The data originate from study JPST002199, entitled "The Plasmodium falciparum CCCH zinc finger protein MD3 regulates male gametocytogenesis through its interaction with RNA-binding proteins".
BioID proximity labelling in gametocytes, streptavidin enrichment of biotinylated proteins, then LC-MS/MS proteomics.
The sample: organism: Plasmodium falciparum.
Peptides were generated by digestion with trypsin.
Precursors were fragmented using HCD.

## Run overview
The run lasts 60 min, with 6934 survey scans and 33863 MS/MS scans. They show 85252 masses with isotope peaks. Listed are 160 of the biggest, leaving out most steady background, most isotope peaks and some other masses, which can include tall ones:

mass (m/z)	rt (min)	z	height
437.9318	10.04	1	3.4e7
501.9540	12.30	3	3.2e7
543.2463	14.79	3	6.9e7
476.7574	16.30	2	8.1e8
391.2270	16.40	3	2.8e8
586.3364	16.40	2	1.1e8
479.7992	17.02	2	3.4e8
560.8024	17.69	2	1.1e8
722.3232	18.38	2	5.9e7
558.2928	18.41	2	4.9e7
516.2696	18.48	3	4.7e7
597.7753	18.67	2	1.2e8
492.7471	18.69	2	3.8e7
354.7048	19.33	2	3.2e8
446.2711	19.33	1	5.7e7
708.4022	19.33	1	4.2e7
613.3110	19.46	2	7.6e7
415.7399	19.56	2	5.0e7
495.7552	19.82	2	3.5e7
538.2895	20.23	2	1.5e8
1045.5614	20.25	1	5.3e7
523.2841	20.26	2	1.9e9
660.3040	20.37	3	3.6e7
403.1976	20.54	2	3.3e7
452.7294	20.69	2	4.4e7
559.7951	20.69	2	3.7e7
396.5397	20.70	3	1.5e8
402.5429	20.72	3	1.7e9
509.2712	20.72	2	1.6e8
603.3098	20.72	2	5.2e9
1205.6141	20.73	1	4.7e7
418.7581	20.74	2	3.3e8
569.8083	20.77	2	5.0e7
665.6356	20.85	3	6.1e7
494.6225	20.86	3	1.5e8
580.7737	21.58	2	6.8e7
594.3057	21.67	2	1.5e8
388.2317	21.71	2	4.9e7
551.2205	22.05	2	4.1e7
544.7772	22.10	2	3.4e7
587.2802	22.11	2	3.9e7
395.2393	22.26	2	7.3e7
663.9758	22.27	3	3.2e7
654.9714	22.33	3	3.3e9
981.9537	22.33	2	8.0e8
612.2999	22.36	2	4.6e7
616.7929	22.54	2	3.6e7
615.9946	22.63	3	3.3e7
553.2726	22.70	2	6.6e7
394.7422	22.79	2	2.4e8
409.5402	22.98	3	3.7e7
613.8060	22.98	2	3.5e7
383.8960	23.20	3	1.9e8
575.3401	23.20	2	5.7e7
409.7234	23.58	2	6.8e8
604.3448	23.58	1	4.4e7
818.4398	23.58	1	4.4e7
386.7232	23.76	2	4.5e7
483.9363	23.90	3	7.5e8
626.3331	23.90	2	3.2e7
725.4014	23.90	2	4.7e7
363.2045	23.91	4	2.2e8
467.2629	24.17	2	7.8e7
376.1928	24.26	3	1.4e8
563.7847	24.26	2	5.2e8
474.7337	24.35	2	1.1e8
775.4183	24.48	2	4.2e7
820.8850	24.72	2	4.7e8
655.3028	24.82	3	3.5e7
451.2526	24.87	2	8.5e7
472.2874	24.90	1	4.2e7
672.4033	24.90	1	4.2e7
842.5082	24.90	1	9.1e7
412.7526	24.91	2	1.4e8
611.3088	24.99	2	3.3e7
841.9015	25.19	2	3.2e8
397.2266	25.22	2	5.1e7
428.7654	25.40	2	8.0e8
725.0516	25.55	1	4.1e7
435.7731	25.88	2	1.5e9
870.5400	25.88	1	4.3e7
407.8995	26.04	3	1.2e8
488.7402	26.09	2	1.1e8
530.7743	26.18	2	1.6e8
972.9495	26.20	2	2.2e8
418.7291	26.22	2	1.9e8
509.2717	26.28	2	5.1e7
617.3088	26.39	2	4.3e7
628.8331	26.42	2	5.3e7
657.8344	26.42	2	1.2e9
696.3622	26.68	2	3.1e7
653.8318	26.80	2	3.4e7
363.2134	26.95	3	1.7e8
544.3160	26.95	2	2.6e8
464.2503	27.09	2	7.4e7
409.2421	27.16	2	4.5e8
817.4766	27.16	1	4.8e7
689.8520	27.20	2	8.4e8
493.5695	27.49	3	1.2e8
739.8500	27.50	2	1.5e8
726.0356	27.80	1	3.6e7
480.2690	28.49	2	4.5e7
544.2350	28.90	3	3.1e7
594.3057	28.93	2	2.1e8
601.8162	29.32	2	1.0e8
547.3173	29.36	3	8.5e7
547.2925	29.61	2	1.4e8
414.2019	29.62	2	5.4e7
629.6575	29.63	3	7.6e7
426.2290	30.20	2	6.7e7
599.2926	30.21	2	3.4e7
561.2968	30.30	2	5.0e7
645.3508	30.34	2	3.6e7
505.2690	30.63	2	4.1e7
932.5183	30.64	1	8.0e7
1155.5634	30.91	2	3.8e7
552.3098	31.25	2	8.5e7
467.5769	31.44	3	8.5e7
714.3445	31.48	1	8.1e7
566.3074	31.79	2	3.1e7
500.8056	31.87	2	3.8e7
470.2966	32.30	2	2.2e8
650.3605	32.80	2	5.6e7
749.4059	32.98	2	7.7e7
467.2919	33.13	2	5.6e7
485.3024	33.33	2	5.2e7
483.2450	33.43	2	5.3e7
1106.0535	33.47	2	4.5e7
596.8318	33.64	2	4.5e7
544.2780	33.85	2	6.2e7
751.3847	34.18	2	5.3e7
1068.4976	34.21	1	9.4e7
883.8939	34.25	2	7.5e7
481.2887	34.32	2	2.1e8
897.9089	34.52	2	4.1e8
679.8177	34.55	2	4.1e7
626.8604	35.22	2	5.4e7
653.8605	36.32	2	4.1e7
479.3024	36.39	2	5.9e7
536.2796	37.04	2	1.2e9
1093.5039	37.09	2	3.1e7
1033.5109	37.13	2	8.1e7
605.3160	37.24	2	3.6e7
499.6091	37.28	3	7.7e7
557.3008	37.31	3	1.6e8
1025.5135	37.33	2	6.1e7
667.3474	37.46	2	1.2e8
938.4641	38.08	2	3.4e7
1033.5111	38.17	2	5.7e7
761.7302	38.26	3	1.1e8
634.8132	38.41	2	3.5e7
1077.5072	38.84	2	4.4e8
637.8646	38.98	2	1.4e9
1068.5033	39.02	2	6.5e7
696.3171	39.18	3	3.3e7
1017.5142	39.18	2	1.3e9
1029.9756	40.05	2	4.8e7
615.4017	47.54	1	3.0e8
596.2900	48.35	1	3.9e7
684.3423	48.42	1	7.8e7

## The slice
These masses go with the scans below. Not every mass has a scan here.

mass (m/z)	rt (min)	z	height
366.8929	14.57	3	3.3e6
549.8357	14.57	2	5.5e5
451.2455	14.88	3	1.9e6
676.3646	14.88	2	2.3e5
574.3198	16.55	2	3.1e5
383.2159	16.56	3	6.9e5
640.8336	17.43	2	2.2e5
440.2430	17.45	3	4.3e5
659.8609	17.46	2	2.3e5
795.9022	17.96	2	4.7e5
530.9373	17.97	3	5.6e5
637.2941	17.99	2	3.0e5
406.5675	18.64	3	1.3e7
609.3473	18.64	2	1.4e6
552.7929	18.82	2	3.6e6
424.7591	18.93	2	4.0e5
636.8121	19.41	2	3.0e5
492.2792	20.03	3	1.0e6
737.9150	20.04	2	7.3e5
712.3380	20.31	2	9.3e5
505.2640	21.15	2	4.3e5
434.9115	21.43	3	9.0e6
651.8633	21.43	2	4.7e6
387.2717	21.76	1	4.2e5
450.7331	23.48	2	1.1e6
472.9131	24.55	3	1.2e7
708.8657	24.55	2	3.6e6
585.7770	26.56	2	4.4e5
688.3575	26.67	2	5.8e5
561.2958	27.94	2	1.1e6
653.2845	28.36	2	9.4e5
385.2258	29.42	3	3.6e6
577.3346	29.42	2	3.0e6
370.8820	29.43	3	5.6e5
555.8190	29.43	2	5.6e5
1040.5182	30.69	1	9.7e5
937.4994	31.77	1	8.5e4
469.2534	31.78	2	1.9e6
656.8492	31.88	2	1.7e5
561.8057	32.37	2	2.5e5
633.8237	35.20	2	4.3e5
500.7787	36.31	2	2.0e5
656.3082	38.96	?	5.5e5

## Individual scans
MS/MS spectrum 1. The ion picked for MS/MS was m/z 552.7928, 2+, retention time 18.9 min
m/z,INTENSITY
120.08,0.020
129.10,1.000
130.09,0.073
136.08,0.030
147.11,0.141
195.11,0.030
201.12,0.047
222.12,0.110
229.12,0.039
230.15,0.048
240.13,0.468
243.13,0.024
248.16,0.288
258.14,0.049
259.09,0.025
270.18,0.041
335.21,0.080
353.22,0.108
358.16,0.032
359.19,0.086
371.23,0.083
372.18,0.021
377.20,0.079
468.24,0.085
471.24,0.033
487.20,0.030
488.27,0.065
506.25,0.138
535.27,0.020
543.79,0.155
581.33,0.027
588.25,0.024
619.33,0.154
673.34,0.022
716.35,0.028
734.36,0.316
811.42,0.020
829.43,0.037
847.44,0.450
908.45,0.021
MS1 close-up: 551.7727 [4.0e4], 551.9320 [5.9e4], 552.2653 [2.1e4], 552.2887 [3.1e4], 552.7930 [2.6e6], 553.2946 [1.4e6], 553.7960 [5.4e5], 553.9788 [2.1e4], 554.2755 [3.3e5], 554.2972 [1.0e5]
Identified fragments:
147.11	y1 +K
248.16	y2 +T
377.20	y3 +E
506.25	y4 +E
619.33	y5 +I
734.36	y6 +D
847.44	y7 +L
258.14	b2 +EK
371.23	b3 +L
129.10	y1-H2O
130.09	y1-NH3
359.19	y3-H2O
716.35	y6-H2O
829.43	y7-H2O
240.13	b2-H2O
353.22	b3-H2O
468.24	b4-H2O
581.33	b5-H2O
230.15	a2
543.79	precursor-H2O²⁺
201.12	int. LD-CO
229.12	int. LD
243.13	int. IE
259.09	int. EE
358.16	int. DIE
372.18	int. IEE
471.24	int. LDIE
487.20	int. DIEE
Hits:
  EKLDIEETK [0.99]

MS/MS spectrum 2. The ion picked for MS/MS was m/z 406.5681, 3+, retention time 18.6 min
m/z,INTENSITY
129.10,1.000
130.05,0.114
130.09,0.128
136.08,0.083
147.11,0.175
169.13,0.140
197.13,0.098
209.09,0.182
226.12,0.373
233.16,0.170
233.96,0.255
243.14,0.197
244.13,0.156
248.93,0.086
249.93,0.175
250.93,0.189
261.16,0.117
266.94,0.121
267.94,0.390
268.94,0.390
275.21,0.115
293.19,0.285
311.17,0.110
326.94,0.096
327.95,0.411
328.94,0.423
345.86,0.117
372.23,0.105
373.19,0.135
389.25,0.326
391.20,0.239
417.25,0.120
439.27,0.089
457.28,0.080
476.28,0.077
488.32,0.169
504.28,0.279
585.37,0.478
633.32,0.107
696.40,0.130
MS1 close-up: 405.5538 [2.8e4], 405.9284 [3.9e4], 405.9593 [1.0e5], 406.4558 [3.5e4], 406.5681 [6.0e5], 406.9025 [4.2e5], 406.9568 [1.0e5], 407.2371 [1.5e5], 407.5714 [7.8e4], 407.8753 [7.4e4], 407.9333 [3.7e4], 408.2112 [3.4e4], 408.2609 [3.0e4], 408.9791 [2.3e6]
Identified fragments:
147.11	y1 +K
275.21	y2 +K
389.25	y3 +N
488.32	y4 +V
585.37	y5 +P
293.19	y5²⁺
244.13	b2 +DK
391.20	b3 +F
504.28	b4 +L
633.32	b5 +E
129.10	y1-H2O
130.09	y1-NH3
372.23	y3-NH3
696.40	y6-H2O
226.12	b2-H2O
373.19	b3-H2O
476.28	a4
311.17	int. PVN
439.27	int. PVNK
Hits:
  DKFLEPVNKK [0.99]

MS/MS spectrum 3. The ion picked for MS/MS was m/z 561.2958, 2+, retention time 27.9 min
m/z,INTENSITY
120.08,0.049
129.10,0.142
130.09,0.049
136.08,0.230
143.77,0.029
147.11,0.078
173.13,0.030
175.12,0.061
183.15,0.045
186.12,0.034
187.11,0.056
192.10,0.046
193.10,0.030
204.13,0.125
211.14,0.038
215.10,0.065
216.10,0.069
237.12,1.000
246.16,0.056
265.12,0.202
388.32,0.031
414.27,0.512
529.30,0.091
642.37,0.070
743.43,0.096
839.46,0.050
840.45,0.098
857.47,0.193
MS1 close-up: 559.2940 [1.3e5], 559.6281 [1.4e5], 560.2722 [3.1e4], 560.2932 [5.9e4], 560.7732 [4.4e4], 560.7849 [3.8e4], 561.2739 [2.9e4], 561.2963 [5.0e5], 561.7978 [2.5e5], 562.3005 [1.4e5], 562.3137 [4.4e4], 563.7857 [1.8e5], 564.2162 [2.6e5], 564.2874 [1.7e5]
Identified fragments:
147.11	y1 +K
204.13	y2 +G
414.27	y4 +PL
529.30	y5 +D
743.43	y7 +TI
857.47	y8 +N
265.12	b2 +TY
129.10	y1-H2O
130.09	y1-NH3
186.12	y2-H2O
187.11	y2-NH3
839.46	y8-H2O
840.45	y8-NH3
237.12	a2
183.15	int. PL-CO
211.14	int. PL
216.10	int. NT
136.08	immonium Y
Hits:
  TYNTIDPLGK [0.99]

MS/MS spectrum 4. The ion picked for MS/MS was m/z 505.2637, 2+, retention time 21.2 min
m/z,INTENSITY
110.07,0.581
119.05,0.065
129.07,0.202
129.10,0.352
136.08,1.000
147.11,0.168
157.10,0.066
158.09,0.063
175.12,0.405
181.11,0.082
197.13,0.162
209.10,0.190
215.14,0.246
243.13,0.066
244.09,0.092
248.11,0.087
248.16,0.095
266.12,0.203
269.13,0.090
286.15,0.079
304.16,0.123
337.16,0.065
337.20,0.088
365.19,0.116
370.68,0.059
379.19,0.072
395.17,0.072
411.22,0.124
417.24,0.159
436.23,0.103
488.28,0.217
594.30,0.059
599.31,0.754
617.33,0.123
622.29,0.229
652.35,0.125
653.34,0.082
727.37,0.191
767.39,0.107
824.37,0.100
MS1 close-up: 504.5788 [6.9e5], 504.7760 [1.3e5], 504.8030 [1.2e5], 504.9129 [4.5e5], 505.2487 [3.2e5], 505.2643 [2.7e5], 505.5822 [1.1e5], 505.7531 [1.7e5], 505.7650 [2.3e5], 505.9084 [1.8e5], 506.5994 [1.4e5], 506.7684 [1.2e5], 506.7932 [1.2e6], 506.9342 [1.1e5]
Identified fragments:
147.11	y1 +K
248.16	y2 +T
411.22	y3 +Y
767.39	y6 +NEI
243.13	b2 +EI
129.10	y1-H2O
215.14	a2
136.08	immonium Y
Hits:
  EINEIYTK [0.95]

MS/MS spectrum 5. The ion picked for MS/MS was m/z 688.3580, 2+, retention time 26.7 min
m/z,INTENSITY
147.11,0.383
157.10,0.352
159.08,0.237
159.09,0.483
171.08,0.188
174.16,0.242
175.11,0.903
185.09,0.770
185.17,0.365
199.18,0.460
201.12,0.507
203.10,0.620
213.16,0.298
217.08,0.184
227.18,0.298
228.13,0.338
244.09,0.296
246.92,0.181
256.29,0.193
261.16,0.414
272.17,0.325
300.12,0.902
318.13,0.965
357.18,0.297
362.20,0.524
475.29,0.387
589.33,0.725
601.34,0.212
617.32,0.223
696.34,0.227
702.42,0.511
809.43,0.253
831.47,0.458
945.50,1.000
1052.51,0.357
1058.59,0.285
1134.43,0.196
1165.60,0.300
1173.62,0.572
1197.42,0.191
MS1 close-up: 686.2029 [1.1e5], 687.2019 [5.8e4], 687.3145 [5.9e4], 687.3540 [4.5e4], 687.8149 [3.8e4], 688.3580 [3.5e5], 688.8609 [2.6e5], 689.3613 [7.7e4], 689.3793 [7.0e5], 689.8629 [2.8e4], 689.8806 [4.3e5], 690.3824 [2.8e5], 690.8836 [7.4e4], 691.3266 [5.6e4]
Identified fragments:
147.11	y1 +K
261.16	y2 +N
362.20	y3 +T
475.29	y4 +L
589.33	y5 +N
702.42	y6 +I
831.47	y7 +E
945.50	y8 +N
1058.59	y9 +I
1173.62	y10 +D
203.10	b2 +TT
318.13	b3 +D
185.09	b2-H2O
300.12	b3-H2O
175.11	a2
217.08	int. TD
228.13	int. IN
244.09	int. NE
357.18	int. INE
Hits:
  TTDINEINLTNK [0.99]

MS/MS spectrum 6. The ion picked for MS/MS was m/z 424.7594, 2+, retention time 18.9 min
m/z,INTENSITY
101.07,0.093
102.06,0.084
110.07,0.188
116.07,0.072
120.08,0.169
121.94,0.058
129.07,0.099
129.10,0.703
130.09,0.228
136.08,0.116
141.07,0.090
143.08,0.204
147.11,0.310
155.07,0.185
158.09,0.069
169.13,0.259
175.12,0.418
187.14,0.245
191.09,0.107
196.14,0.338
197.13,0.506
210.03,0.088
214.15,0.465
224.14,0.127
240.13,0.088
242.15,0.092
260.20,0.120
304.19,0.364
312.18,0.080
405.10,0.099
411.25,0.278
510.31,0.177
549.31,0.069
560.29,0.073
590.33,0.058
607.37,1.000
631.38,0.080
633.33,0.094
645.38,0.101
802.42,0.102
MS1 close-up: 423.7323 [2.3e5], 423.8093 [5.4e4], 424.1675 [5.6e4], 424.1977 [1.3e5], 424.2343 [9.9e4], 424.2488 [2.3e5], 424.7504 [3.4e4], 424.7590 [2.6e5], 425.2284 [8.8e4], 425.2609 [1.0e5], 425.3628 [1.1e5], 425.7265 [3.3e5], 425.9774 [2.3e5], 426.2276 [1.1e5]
Identified fragments:
175.12	y1 +R
312.18	y2 +H
411.25	y3 +V
510.31	y4 +V
607.37	y5 +P
304.19	y5²⁺
242.15	b2 +QL
158.09	y1-NH3
590.33	y5-NH3
224.14	b2-H2O
101.07	a1
214.15	a2
169.13	int. PV-CO
197.13	int. PV
110.07	immonium H
Hits:
  QLPVVHR [0.99]

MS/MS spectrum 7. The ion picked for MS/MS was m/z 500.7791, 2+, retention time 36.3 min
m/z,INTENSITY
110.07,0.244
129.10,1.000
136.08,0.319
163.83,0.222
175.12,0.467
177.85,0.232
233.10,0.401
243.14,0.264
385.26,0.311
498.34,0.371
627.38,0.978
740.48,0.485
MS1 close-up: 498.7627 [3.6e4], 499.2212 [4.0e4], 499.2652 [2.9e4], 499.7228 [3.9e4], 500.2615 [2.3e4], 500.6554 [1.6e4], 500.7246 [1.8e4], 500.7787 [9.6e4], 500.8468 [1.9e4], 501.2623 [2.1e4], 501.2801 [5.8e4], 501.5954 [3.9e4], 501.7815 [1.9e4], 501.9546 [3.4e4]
Identified fragments:
175.12	y1 +R
385.26	y3 +PL
498.34	y4 +L
627.38	y5 +E
740.48	y6 +I
233.10	a2
243.14	int. IE
Hits:
  EMIELPLR [0.95]

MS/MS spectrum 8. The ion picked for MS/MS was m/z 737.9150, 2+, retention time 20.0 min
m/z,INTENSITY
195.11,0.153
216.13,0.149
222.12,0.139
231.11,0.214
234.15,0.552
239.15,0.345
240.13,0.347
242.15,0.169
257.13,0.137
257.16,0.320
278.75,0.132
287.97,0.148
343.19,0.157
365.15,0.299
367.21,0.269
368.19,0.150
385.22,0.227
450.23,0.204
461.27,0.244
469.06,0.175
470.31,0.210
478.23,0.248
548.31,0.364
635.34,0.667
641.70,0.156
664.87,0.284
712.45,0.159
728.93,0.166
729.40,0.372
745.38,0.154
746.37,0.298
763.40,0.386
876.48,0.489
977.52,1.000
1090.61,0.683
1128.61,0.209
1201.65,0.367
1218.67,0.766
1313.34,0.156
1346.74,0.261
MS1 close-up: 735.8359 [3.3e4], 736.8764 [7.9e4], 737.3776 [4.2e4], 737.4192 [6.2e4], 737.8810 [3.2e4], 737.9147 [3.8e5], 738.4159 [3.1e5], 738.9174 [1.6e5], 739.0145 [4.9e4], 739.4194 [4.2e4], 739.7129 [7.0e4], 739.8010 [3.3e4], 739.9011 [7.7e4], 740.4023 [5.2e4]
Identified fragments:
234.15	y2 +SK
461.27	y5 +GGL
548.31	y6 +S
635.34	y7 +S
763.40	y8 +Q
876.48	y9 +I
977.52	y10 +T
1090.61	y11 +I
1218.67	y12 +Q
1346.74	y13 +Q
257.16	b2 +KQ
385.22	b3 +Q
712.45	b6 +ITI
1128.61	b11
664.87	b13²⁺ +LS
216.13	y2-H2O
745.38	y8-H2O
746.37	y8-NH3
1201.65	y12-NH3
239.15	b2-H2O
240.13	b2-NH3
367.21	b3-H2O
368.19	b3-NH3
729.40	precursor-NH3²⁺
242.15	int. QI
257.13	int. QQ
Hits:
  KQQITIQSSGGLSK [0.99]

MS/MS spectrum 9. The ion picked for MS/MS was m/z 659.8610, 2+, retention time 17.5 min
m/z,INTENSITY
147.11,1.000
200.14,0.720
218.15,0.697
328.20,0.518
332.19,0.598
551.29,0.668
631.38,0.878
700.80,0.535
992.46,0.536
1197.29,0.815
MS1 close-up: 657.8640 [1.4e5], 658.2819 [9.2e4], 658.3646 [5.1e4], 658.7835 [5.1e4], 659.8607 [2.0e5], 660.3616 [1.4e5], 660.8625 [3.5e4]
Identified fragments:
147.11	y1 +K
218.15	y2 +A
332.19	y3 +N
631.38	y6 +SVI
200.14	b2 +AK
328.20	b3 +Q
551.29	b10²⁺
Hits:
  AKQM(ox)NVSVINAK [0.99]

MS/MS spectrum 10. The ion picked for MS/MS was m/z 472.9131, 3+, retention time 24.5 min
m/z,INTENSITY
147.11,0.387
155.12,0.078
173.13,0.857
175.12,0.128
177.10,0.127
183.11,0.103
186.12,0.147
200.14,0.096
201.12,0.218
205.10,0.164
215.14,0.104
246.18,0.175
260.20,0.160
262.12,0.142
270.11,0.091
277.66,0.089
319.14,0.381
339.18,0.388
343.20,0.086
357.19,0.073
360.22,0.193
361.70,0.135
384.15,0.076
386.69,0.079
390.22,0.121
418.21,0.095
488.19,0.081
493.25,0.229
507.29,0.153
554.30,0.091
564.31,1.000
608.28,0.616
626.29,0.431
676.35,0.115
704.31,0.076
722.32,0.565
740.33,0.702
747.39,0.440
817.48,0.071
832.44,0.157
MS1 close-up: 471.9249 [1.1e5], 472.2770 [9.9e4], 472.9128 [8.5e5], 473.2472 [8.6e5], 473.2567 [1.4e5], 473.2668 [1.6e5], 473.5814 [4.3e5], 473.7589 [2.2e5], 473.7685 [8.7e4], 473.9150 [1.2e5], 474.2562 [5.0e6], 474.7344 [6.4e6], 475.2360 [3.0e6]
Identified fragments:
147.11	y1 +K
246.18	y2 +V
360.22	y3 +N
507.29	y4 +F
564.31	y5 +G
357.19	b3 +EAR
626.29	b6 +PGD
740.33	b7 +N
343.20	y3-NH3
339.18	b3-H2O
493.25	b5-H2O
608.28	b6-H2O
722.32	b7-H2O
418.21	b8-H2O²⁺
177.10	int. GF-CO
205.10	int. GF
262.12	int. FN
270.11	int. PGD
319.14	int. GFN
384.15	int. PGDN
Hits:
  EARPGDNIGFNVK [0.99]

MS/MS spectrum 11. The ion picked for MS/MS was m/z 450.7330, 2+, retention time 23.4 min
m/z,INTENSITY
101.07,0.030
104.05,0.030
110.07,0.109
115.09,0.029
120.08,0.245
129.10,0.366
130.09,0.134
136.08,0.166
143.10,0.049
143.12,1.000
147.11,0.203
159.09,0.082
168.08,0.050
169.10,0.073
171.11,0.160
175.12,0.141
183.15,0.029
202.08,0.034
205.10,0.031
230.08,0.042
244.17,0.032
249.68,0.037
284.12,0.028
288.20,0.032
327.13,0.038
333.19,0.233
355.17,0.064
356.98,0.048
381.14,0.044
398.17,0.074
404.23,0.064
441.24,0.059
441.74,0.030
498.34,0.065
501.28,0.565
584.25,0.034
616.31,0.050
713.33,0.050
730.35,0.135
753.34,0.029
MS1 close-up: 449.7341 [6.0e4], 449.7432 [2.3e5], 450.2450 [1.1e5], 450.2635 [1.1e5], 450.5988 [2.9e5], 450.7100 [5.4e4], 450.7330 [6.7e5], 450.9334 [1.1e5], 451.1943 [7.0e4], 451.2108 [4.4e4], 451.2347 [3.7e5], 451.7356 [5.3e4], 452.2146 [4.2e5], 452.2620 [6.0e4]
Identified fragments:
147.11	y1 +K
333.19	y2 +W
404.23	y3 +A
501.28	y4 +P
616.31	y5 +D
730.35	y6 +N
171.11	b2 +GL
129.10	y1-H2O
130.09	y1-NH3
713.33	y6-NH3
143.12	a2
169.10	int. PA
202.08	int. ND-CO
230.08	int. ND
284.12	int. DPA
327.13	int. NDP
355.17	int. PAW
398.17	int. NDPA
159.09	immonium W
Hits:
  GLNDPAWK [0.99]

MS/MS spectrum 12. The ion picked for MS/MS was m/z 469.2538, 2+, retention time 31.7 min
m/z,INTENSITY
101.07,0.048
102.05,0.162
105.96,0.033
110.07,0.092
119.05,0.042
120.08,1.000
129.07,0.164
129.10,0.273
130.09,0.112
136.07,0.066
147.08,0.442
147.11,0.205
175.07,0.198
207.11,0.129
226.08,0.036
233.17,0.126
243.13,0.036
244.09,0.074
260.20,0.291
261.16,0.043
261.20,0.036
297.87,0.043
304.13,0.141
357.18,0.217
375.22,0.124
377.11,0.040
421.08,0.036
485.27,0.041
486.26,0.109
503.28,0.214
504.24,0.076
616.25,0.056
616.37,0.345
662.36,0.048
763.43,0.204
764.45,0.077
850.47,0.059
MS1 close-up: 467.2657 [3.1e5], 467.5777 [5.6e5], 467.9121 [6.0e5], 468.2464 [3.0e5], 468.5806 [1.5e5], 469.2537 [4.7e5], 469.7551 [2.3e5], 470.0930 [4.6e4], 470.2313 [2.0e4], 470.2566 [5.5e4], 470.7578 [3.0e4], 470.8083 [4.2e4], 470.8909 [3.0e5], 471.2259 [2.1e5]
Identified fragments:
147.11	y1 +K
260.20	y2 +L
375.22	y3 +D
503.28	y4 +Q
616.37	y5 +L
763.43	y6 +F
850.47	y7 +S
175.07	b2 +SS
129.10	y1-H2O
130.09	y1-NH3
485.27	y4-H2O
486.26	y4-NH3
304.13	b3-H2O
147.08	a2
233.17	int. FL-CO
244.09	int. QD
261.16	int. FL
357.18	int. LQD
504.24	int. FLQD
101.07	immonium Q
120.08	immonium F
Hits:
  SSFLQDLK [0.99]

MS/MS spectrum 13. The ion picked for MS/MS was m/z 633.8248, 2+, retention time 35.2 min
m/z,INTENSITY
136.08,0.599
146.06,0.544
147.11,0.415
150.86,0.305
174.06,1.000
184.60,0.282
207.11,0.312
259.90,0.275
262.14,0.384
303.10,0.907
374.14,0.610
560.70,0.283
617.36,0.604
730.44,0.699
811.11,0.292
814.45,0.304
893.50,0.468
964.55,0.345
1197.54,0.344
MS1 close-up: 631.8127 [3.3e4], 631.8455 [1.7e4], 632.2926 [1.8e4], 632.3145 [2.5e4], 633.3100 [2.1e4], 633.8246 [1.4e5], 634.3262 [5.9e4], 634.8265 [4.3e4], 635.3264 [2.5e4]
Identified fragments:
147.11	y1 +K
262.14	y2 +D
617.36	y5 +NKI
730.44	y6 +L
893.50	y7 +Y
964.55	y8 +A
174.06	b1 +(ac)-M
303.10	b2 +E
374.14	b3 +A
146.06	a1
136.08	immonium Y
Hits:
  (ac)-MEAYLNKIDK [0.99]

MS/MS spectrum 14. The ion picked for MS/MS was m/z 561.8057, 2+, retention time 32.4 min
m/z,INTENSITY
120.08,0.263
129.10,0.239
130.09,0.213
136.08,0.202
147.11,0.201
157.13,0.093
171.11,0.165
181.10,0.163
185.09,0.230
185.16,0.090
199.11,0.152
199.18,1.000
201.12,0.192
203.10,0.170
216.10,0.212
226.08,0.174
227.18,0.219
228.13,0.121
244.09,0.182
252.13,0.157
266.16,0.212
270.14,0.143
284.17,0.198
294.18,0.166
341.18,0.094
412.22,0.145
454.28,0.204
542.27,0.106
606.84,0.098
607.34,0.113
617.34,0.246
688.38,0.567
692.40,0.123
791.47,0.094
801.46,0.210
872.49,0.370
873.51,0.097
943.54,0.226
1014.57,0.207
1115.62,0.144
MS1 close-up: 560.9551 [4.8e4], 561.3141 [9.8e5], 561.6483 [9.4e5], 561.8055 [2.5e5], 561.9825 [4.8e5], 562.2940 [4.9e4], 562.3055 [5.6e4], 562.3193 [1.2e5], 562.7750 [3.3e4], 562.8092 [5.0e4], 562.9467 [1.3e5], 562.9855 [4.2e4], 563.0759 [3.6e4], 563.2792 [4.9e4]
Identified fragments:
147.11	y1 +K
294.18	y2 +F
692.40	y6
791.47	y7 +V
203.10	b2 +TT
129.10	y1-H2O
130.09	y1-NH3
185.09	b2-H2O
120.08	immonium F
Hits:
  TTEVAIVDFK [0.99]

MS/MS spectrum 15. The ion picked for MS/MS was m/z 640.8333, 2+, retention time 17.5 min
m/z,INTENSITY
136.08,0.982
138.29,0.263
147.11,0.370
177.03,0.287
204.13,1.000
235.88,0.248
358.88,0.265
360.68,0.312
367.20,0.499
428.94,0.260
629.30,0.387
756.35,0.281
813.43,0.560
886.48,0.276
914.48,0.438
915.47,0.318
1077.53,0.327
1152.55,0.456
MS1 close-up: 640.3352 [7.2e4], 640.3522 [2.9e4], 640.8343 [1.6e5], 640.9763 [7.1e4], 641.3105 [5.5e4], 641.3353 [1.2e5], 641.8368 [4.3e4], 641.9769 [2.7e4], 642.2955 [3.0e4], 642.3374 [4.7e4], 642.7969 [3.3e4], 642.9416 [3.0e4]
Identified fragments:
147.11	y1 +K
204.13	y2 +G
367.20	y3 +Y
629.30	b6
813.43	b8 +LA
914.48	b9 +T
1077.53	b10 +Y
886.48	a9
136.08	immonium Y
Hits:
  RAEANSLATYGK [0.90]

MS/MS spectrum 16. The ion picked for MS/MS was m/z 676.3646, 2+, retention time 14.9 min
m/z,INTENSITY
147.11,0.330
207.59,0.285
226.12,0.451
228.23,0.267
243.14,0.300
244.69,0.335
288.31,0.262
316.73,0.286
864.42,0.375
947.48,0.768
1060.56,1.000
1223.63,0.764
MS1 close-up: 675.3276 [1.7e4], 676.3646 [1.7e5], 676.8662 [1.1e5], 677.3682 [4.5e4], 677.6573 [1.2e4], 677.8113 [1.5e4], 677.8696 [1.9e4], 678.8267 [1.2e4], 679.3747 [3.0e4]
Identified fragments:
147.11	y1 +K
947.48	y8
1060.56	y9 +I
1223.63	y10 +Y
864.42	b7
243.14	int. NK
Hits:
  KYIDTQDVNKK [0.99]

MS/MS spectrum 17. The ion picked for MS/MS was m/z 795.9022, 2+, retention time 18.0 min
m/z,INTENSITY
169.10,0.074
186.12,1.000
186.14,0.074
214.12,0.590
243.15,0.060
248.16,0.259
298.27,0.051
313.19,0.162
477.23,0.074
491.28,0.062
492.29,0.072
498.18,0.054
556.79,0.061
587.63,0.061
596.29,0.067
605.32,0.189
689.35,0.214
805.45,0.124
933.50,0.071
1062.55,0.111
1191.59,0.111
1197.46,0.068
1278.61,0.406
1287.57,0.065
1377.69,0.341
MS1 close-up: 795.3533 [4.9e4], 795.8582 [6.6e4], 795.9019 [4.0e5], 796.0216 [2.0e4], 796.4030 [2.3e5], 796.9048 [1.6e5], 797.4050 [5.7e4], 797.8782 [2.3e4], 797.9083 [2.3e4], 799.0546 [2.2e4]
Identified fragments:
248.16	y2 +TK
491.28	y4 +KD
605.32	y5 +N
805.45	y7 +SI
933.50	y8 +Q
1062.55	y9 +E
1191.59	y10 +E
596.29	y10²⁺
1278.61	y11 +S
1377.69	y12 +V
689.35	y12²⁺
214.12	b2 +NV
313.19	b3 +V
186.12	a2
243.15	int. NK
Hits:
  NVVSEEQSINKDTK [0.99]

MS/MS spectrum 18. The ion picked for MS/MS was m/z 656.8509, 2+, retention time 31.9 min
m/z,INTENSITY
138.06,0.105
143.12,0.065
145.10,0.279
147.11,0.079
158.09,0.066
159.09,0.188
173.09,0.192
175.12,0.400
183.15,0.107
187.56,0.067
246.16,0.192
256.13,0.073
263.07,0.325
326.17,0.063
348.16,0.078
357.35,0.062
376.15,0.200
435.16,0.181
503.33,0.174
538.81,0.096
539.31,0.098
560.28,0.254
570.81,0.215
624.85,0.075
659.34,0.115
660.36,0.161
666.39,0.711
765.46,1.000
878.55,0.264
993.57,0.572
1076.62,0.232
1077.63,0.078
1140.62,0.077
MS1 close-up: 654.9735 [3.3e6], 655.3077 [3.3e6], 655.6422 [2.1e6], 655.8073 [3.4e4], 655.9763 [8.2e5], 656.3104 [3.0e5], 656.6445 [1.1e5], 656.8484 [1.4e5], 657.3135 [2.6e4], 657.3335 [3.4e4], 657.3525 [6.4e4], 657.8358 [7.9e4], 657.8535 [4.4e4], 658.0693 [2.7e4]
Identified fragments:
175.12	y1 +R
503.33	y4 +SLK
666.39	y5 +Y
765.46	y6 +V
878.55	y7 +I
993.57	y8 +D
1140.62	y9 +M(ox)
570.81	y9²⁺
173.09	b2 +TA
435.16	b4 +M(ox)D
158.09	y1-NH3
1076.62	y9-CH4SO
538.81	y9-CH4SO²⁺
256.13	b3-CH4SO
145.10	a2
624.85	precursor-CH4SO²⁺
263.07	int. M(ox)D
376.15	int. M(ox)DI
539.31	y9-CH4SO²⁺ 13C
Hits:
  TAM(ox)DIVYSLKR [0.99]

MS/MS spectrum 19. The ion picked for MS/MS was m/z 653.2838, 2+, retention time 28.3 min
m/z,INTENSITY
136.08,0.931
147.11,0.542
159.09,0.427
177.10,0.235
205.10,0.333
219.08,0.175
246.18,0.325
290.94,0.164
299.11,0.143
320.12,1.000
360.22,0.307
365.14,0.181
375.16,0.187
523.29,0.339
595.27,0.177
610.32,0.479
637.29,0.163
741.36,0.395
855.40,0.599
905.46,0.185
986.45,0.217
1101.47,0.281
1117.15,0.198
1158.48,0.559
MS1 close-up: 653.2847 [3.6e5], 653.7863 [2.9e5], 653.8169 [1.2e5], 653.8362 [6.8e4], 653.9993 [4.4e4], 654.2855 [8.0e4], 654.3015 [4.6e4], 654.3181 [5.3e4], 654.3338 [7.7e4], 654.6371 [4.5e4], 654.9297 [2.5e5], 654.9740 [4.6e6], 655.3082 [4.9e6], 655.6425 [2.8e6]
Identified fragments:
147.11	y1 +K
246.18	y2 +V
360.22	y3 +N
523.29	y4 +Y
610.32	y5 +S
741.36	y6 +M
855.40	y7 +N
986.45	y8 +M
1101.47	y9 +D
1158.48	y10 +G
205.10	b2 +FG
320.12	b3 +D
177.10	a2
219.08	int. MS
365.14	int. SYN
136.08	immonium Y
Hits:
  FGDMNMSYNVK [0.99]

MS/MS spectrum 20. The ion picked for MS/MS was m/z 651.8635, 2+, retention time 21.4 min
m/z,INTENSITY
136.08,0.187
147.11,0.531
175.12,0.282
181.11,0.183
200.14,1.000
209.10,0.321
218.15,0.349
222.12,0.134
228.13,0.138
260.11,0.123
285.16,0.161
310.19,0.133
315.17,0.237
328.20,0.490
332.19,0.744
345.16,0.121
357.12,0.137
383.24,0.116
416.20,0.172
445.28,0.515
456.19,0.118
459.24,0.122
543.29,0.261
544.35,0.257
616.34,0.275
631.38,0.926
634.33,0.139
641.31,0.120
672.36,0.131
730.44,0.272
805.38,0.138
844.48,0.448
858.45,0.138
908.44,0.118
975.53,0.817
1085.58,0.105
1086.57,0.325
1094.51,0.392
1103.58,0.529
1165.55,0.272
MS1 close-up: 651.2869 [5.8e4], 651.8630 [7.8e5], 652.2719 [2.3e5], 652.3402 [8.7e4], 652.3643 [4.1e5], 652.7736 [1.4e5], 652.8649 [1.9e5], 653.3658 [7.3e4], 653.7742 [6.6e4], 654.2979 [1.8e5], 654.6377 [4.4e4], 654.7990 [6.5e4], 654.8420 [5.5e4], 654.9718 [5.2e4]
Relative to scan 9, this peptide measures about 15.99 Da lighter. Recurring here: scan 9's b2, b3, y1, y2, y3 and y6. Shifted by that mass, divided by the ion's charge: that scan's b10²⁺ to 543.29.
Identified fragments:
147.11	y1 +K
218.15	y2 +A
332.19	y3 +N
445.28	y4 +I
544.35	y5 +V
631.38	y6 +S
730.44	y7 +V
844.48	y8 +N
975.53	y9 +M
1103.58	y10 +Q
616.34	y11²⁺ +K
200.14	b2 +AK
328.20	b3 +Q
459.24	b4 +M
672.36	b6 +NV
858.45	b8 +SV
1085.58	b10 +IN
543.29	b10²⁺
315.17	y3-NH3
1086.57	y10-NH3
310.19	b3-H2O
228.13	int. IN
260.11	int. QM
345.16	int. MNV
Hits:
  AKQMNVSVINAK [0.99]

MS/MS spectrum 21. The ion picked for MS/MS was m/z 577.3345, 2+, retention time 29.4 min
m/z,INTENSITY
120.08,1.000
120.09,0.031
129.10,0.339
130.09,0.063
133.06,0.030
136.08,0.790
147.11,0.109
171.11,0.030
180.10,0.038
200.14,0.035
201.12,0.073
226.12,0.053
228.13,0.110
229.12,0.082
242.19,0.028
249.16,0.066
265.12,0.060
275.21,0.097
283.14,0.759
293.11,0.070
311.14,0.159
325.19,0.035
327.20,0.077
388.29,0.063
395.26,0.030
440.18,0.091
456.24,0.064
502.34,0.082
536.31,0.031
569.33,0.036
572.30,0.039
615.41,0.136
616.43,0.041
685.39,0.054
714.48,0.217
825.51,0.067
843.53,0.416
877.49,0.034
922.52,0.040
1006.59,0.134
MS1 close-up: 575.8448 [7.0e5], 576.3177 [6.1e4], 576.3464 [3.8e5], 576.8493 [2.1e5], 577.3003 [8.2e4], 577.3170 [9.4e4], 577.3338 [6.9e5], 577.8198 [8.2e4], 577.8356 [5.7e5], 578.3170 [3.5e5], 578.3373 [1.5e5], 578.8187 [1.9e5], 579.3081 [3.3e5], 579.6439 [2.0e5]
Identified fragments:
147.11	y1 +K
275.21	y2 +K
388.29	y3 +L
502.34	y4 +N
615.41	y5 +L
714.48	y6 +V
843.53	y7 +E
1006.59	y8 +Y
311.14	b2 +FY
440.18	b3 +E
129.10	y1-H2O
130.09	y1-NH3
825.51	y7-H2O
283.14	a2
200.14	int. LN-CO
201.12	int. EV-CO
228.13	int. LN
229.12	int. EV
242.19	int. LK
265.12	int. YE-CO
293.11	int. YE
327.20	int. VLN
456.24	int. EVLN
120.08	immonium F
136.08	immonium Y
Hits:
  FYEVLNLKK [0.99]

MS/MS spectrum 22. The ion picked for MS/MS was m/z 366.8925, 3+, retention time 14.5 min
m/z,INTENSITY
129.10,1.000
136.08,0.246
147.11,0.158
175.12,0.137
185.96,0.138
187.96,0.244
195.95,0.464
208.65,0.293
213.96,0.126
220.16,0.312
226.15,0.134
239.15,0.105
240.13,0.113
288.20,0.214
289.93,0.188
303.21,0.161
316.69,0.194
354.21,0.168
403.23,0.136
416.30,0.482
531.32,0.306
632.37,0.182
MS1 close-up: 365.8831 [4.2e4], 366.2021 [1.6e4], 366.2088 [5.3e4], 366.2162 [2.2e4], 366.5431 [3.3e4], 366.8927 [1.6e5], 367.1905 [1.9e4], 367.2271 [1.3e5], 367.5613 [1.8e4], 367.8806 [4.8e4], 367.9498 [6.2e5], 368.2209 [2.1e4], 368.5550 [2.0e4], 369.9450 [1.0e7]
Identified fragments:
147.11	y1 +K
303.21	y2 +R
416.30	y3 +I
208.65	y3²⁺
531.32	y4 +D
632.37	y5 +T
316.69	y5²⁺
226.15	b2 +PK
354.21	b3 +Q
129.10	y1-H2O
Hits:
  PKQITDIRK [0.99]

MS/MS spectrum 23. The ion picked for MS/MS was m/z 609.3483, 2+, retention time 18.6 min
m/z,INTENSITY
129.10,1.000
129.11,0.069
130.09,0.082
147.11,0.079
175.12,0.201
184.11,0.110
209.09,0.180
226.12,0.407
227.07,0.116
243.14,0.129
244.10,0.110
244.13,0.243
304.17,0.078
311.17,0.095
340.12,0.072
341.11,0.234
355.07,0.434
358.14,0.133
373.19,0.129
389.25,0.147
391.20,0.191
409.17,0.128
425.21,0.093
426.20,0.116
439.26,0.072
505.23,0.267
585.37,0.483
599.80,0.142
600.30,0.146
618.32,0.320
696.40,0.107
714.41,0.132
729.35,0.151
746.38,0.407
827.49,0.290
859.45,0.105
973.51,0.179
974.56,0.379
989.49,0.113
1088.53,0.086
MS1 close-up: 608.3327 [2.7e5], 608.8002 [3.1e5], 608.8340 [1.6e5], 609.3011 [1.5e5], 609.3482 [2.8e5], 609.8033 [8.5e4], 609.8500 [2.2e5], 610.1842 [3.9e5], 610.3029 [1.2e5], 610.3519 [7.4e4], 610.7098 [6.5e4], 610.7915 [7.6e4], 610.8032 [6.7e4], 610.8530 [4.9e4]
Same neutral mass as scan 2, at another charge and at about the same time. Shared peaks include scan 2's b2, b3, y1, y3 and y5.
Identified fragments:
147.11	y1 +K
389.25	y3 +NK
585.37	y5 +PV
714.41	y6 +E
827.49	y7 +L
244.13	b2 +DK
391.20	b3 +F
129.10	y1-H2O
130.09	y1-NH3
696.40	y6-H2O
226.12	b2-H2O
373.19	b3-H2O
311.17	int. PVN
439.26	int. PVNK
Hits:
  DKFLEPVNKK [0.99]

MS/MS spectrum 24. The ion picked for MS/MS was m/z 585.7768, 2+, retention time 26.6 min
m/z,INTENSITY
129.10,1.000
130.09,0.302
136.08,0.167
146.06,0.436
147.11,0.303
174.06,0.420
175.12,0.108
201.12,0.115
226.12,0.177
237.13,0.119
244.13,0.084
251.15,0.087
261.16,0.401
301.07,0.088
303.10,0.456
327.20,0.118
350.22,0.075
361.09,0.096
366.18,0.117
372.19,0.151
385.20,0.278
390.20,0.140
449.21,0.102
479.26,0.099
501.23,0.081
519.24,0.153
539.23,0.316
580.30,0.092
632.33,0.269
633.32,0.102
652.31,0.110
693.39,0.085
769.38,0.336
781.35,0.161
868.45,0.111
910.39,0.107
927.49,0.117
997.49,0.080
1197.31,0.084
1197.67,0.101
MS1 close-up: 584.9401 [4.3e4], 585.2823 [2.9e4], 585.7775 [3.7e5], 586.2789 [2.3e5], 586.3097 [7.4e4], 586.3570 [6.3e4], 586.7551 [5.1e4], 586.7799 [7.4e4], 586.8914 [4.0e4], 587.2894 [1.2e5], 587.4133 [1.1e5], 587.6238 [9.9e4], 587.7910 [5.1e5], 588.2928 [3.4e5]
Identified fragments:
147.11	y1 +K
261.16	y2 +N
390.20	y3 +E
519.24	y4 +E
632.33	y5 +L
769.38	y6 +H
385.20	y6²⁺
868.45	y7 +V
997.49	y8 +E
174.06	b1 +(ac)-M
303.10	b2 +E
539.23	b4 +VH
652.31	b5 +L
781.35	b6 +E
129.10	y1-H2O
130.09	y1-NH3
244.13	y2-NH3
372.19	y3-H2O
501.23	y4-H2O
146.06	a1
237.13	int. VH
251.15	int. HL
350.22	int. VHL
366.18	int. EVH
479.26	int. EVHL
Hits:
  (ac)-MEVHLEENK [0.99]

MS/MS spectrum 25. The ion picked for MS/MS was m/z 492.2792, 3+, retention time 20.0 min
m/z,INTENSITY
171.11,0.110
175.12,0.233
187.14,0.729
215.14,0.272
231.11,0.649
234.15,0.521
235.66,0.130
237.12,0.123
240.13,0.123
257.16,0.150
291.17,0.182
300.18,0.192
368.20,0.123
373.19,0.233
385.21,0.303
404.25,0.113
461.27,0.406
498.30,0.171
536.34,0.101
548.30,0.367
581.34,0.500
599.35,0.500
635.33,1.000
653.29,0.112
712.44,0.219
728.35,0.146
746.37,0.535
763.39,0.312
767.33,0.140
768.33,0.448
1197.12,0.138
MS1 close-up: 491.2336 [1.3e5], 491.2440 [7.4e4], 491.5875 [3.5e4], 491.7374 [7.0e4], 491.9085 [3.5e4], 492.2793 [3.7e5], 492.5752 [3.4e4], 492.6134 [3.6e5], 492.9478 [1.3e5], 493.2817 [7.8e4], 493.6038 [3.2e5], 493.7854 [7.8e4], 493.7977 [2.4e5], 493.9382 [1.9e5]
The same neutral mass as scan 8, at another charge and at about the same time. Shared peaks include that scan's b2, b3, b6, y2, y5, y6, y7 and y8.
Identified fragments:
234.15	y2 +SK
404.25	y4 +GL
461.27	y5 +G
548.30	y6 +S
635.33	y7 +S
763.39	y8 +Q
257.16	b2 +KQ
385.21	b3 +Q
498.30	b4 +I
599.35	b5 +T
300.18	b5²⁺
712.44	b6 +I
746.37	y8-NH3
373.19	y8-H2O²⁺
240.13	b2-NH3
368.20	b3-NH3
581.34	b5-H2O
291.17	b5-H2O²⁺
171.11	int. GL
187.14	int. IT-CO
215.14	int. IT
Hits:
  KQQITIQSSGGLSK [0.99]

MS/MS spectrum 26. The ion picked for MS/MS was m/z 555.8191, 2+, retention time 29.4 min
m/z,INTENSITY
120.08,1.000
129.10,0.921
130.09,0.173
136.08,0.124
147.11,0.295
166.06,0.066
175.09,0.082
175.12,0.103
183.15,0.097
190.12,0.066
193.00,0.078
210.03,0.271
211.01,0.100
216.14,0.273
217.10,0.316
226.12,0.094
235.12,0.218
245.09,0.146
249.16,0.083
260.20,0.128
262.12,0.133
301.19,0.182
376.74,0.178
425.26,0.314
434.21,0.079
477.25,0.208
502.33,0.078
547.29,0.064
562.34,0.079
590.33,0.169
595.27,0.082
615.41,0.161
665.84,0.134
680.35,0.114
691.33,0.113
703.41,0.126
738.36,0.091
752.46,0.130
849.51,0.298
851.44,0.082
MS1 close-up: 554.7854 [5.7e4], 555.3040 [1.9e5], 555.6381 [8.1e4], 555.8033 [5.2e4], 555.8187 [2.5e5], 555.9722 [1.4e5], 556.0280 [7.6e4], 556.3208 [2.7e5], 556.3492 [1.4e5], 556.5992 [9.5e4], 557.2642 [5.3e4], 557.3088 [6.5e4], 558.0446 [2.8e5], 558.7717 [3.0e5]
Identified fragments:
147.11	y1 +K
260.20	y2 +I
502.33	y4 +EI
615.41	y5 +L
752.46	y6 +H
376.74	y6²⁺
849.51	y7 +P
425.26	y7²⁺
262.12	b2 +FN
738.36	b6
851.44	b7 +I
129.10	y1-H2O
130.09	y1-NH3
245.09	b2-NH3
235.12	int. PH
477.25	int. PHLE
590.33	int. PHLEI
703.41	int. PHLEII
120.08	immonium F
Hits:
  FNPHLEIIK [0.99]

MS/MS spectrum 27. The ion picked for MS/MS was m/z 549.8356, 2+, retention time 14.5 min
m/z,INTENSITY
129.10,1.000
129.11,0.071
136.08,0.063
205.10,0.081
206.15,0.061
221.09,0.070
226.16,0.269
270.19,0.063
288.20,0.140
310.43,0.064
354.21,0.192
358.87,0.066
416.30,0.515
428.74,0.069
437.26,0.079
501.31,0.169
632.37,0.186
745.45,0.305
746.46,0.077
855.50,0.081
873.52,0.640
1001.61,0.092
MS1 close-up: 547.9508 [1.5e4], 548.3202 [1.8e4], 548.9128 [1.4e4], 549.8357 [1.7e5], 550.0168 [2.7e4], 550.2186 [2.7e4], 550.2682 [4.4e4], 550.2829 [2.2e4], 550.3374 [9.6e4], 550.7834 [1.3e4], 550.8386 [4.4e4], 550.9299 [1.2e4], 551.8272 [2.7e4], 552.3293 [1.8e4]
The same neutral mass as scan 22, in a different charge state and at about the same time. The peaks in common include that scan's b2, b3, y3 and y5.
Identified fragments:
416.30	y3 +IRK
632.37	y5 +TD
873.52	y7 +QI
437.26	y7²⁺
1001.61	y8 +K
501.31	y8²⁺
226.16	b2 +PK
354.21	b3 +Q
129.10	y1-H2O
855.50	y7-H2O
129.11	immonium R
Hits:
  PKQITDIRK [0.99]

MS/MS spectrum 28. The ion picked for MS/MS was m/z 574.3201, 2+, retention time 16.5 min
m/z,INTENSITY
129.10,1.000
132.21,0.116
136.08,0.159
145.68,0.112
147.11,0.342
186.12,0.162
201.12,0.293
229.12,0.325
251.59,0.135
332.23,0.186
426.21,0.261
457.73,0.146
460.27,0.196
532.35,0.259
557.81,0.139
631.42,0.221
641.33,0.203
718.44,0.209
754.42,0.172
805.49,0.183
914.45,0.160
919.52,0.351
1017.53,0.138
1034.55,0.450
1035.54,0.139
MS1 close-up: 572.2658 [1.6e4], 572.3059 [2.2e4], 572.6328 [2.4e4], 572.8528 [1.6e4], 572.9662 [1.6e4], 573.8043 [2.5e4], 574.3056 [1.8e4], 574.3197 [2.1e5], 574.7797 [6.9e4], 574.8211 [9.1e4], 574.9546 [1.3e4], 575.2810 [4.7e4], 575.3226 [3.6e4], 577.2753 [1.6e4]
Identified fragments:
147.11	y1 +K
332.23	y3 +GK
532.35	y5 +SI
631.42	y6 +V
718.44	y7 +S
805.49	y8 +S
919.52	y9 +N
460.27	y9²⁺
1034.55	y10 +D
229.12	b2 +ID
129.10	y1-H2O
1017.53	y10-NH3
201.12	a2
186.12	int. GK
Hits:
  IDNSSVSIGKK [0.99]

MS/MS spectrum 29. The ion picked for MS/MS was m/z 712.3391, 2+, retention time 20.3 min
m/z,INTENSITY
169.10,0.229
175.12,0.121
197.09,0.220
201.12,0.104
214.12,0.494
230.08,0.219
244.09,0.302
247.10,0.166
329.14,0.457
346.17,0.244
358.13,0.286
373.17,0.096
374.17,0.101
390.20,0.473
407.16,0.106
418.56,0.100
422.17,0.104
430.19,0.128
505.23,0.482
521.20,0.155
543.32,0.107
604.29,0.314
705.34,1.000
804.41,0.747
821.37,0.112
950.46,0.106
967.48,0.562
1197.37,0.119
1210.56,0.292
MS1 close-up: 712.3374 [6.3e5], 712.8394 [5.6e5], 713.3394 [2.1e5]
Identified fragments:
390.20	y3 +NEK
505.23	y4 +D
604.29	y5 +V
705.34	y6 +T
804.41	y7 +V
967.48	y8 +Y
1210.56	y10 +DQ
214.12	b2 +VN
329.14	b3 +D
373.17	y3-NH3
197.09	b2-NH3
201.12	int. VT
230.08	int. ND
244.09	int. DQ
358.13	int. NDQ
407.16	int. DQY
430.19	int. TVDN
521.20	int. NDQY
Hits:
  VNDQYVTVDNEK [0.99]

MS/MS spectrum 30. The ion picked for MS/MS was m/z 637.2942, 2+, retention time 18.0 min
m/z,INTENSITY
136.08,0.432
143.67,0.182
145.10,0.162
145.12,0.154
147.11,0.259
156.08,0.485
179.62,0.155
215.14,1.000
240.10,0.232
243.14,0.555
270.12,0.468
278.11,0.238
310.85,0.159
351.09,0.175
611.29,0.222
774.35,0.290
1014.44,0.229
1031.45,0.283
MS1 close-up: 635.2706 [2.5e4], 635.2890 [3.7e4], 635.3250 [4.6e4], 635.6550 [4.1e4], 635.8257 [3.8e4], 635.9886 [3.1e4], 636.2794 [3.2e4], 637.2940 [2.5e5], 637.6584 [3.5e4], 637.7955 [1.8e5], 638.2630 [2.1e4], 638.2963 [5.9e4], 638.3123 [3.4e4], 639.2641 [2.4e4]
Identified fragments:
156.08	y1 +H
270.12	y2 +N
611.29	y5 +NNI
774.35	y6 +Y
1031.45	y8 +EQ
243.14	b2 +IE
1014.44	y8-NH3
215.14	a2
278.11	int. YN
136.08	immonium Y
Hits:
  IEEQYNNINH [0.99]

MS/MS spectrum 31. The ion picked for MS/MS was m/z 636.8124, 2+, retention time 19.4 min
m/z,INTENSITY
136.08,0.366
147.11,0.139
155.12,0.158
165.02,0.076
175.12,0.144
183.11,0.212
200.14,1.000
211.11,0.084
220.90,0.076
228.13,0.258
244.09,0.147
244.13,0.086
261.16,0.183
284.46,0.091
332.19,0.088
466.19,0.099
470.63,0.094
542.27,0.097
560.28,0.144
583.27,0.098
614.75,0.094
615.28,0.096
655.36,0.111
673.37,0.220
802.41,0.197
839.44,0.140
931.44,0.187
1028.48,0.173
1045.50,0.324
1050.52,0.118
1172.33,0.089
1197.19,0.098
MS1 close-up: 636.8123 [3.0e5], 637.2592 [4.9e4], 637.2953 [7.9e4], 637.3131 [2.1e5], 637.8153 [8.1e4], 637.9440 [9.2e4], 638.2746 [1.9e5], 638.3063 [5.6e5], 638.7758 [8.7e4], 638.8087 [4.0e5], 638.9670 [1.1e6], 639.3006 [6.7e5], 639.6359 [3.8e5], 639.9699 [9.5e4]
Identified fragments:
147.11	y1 +K
261.16	y2 +N
332.19	y3 +A
560.28	y5 +NN
673.37	y6 +L
802.41	y7 +E
1045.50	y9 +NE
228.13	b2 +NL
244.13	y2-NH3
1028.48	y9-NH3
211.11	b2-NH3
200.14	a2
244.09	int. NE
Hits:
  NLNEELNNANK [0.99]

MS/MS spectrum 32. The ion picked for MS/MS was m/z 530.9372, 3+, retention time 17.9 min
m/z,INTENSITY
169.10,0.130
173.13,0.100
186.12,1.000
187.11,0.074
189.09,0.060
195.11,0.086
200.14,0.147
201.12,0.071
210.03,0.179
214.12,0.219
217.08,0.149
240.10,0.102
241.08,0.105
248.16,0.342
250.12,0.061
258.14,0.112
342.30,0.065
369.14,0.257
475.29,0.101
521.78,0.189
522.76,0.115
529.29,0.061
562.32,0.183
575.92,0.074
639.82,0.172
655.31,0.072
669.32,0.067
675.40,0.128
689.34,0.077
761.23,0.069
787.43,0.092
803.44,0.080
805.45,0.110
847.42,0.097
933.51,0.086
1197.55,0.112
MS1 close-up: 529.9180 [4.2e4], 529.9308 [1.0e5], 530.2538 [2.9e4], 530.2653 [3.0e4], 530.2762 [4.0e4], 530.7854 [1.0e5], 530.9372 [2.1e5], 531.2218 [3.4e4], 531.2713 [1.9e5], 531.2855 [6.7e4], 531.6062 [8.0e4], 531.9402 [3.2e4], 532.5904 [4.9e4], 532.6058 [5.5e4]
The same neutral mass as scan 17, in a different charge state and at about the same time. Recurring here: scan 17's b2, y2, y7 and y8.
Identified fragments:
248.16	y2 +TK
805.45	y7
933.51	y8 +Q
639.82	y11²⁺ +SEE
214.12	b2 +NV
787.43	y7-H2O
522.76	y9-H2O²⁺
186.12	a2
169.10	int. VS-H2O
173.13	int. SI-CO
187.11	int. VS
189.09	int. SE-CO
201.12	int. SI
217.08	int. SE
Hits:
  NVVSEEQSINKDTK [0.90]

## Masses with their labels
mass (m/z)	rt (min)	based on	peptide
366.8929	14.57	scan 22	PKQITDIRK
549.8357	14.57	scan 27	PKQITDIRK
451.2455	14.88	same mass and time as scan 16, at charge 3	KYIDTQDVNKK
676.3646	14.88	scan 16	KYIDTQDVNKK
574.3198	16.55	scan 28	IDNSSVSIGKK
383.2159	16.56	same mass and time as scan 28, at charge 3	IDNSSVSIGKK
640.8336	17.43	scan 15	RAEANSLATYGK
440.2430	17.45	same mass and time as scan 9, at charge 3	AKQM(ox)NVSVINAK
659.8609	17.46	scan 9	AKQM(ox)NVSVINAK
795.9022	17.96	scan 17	NVVSEEQSINKDTK
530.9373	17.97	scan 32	NVVSEEQSINKDTK
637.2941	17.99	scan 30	IEEQYNNINH
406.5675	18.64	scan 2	DKFLEPVNKK
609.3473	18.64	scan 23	DKFLEPVNKK
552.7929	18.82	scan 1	EKLDIEETK
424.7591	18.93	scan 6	QLPVVHR
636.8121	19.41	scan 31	NLNEELNNANK
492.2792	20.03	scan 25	KQQITIQSSGGLSK
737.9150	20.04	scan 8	KQQITIQSSGGLSK
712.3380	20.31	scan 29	VNDQYVTVDNEK
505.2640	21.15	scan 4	EINEIYTK
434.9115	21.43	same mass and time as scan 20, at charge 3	AKQMNVSVINAK
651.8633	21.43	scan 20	AKQMNVSVINAK
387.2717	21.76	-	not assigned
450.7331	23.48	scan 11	GLNDPAWK
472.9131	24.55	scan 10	EARPGDNIGFNVK
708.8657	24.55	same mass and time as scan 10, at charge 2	EARPGDNIGFNVK
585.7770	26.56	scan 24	(ac)-MEVHLEENK
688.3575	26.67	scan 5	TTDINEINLTNK
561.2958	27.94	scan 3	TYNTIDPLGK
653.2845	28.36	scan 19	FGDMNMSYNVK
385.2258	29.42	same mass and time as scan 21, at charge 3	FYEVLNLKK
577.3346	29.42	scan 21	FYEVLNLKK
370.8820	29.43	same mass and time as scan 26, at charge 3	FNPHLEIIK
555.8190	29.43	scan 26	FNPHLEIIK
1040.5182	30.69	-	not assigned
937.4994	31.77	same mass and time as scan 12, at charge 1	SSFLQDLK
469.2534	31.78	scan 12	SSFLQDLK
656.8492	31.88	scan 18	TAM(ox)DIVYSLKR
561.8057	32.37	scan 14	TTEVAIVDFK
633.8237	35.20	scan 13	(ac)-MEAYLNKIDK
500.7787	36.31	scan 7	EMIELPLR
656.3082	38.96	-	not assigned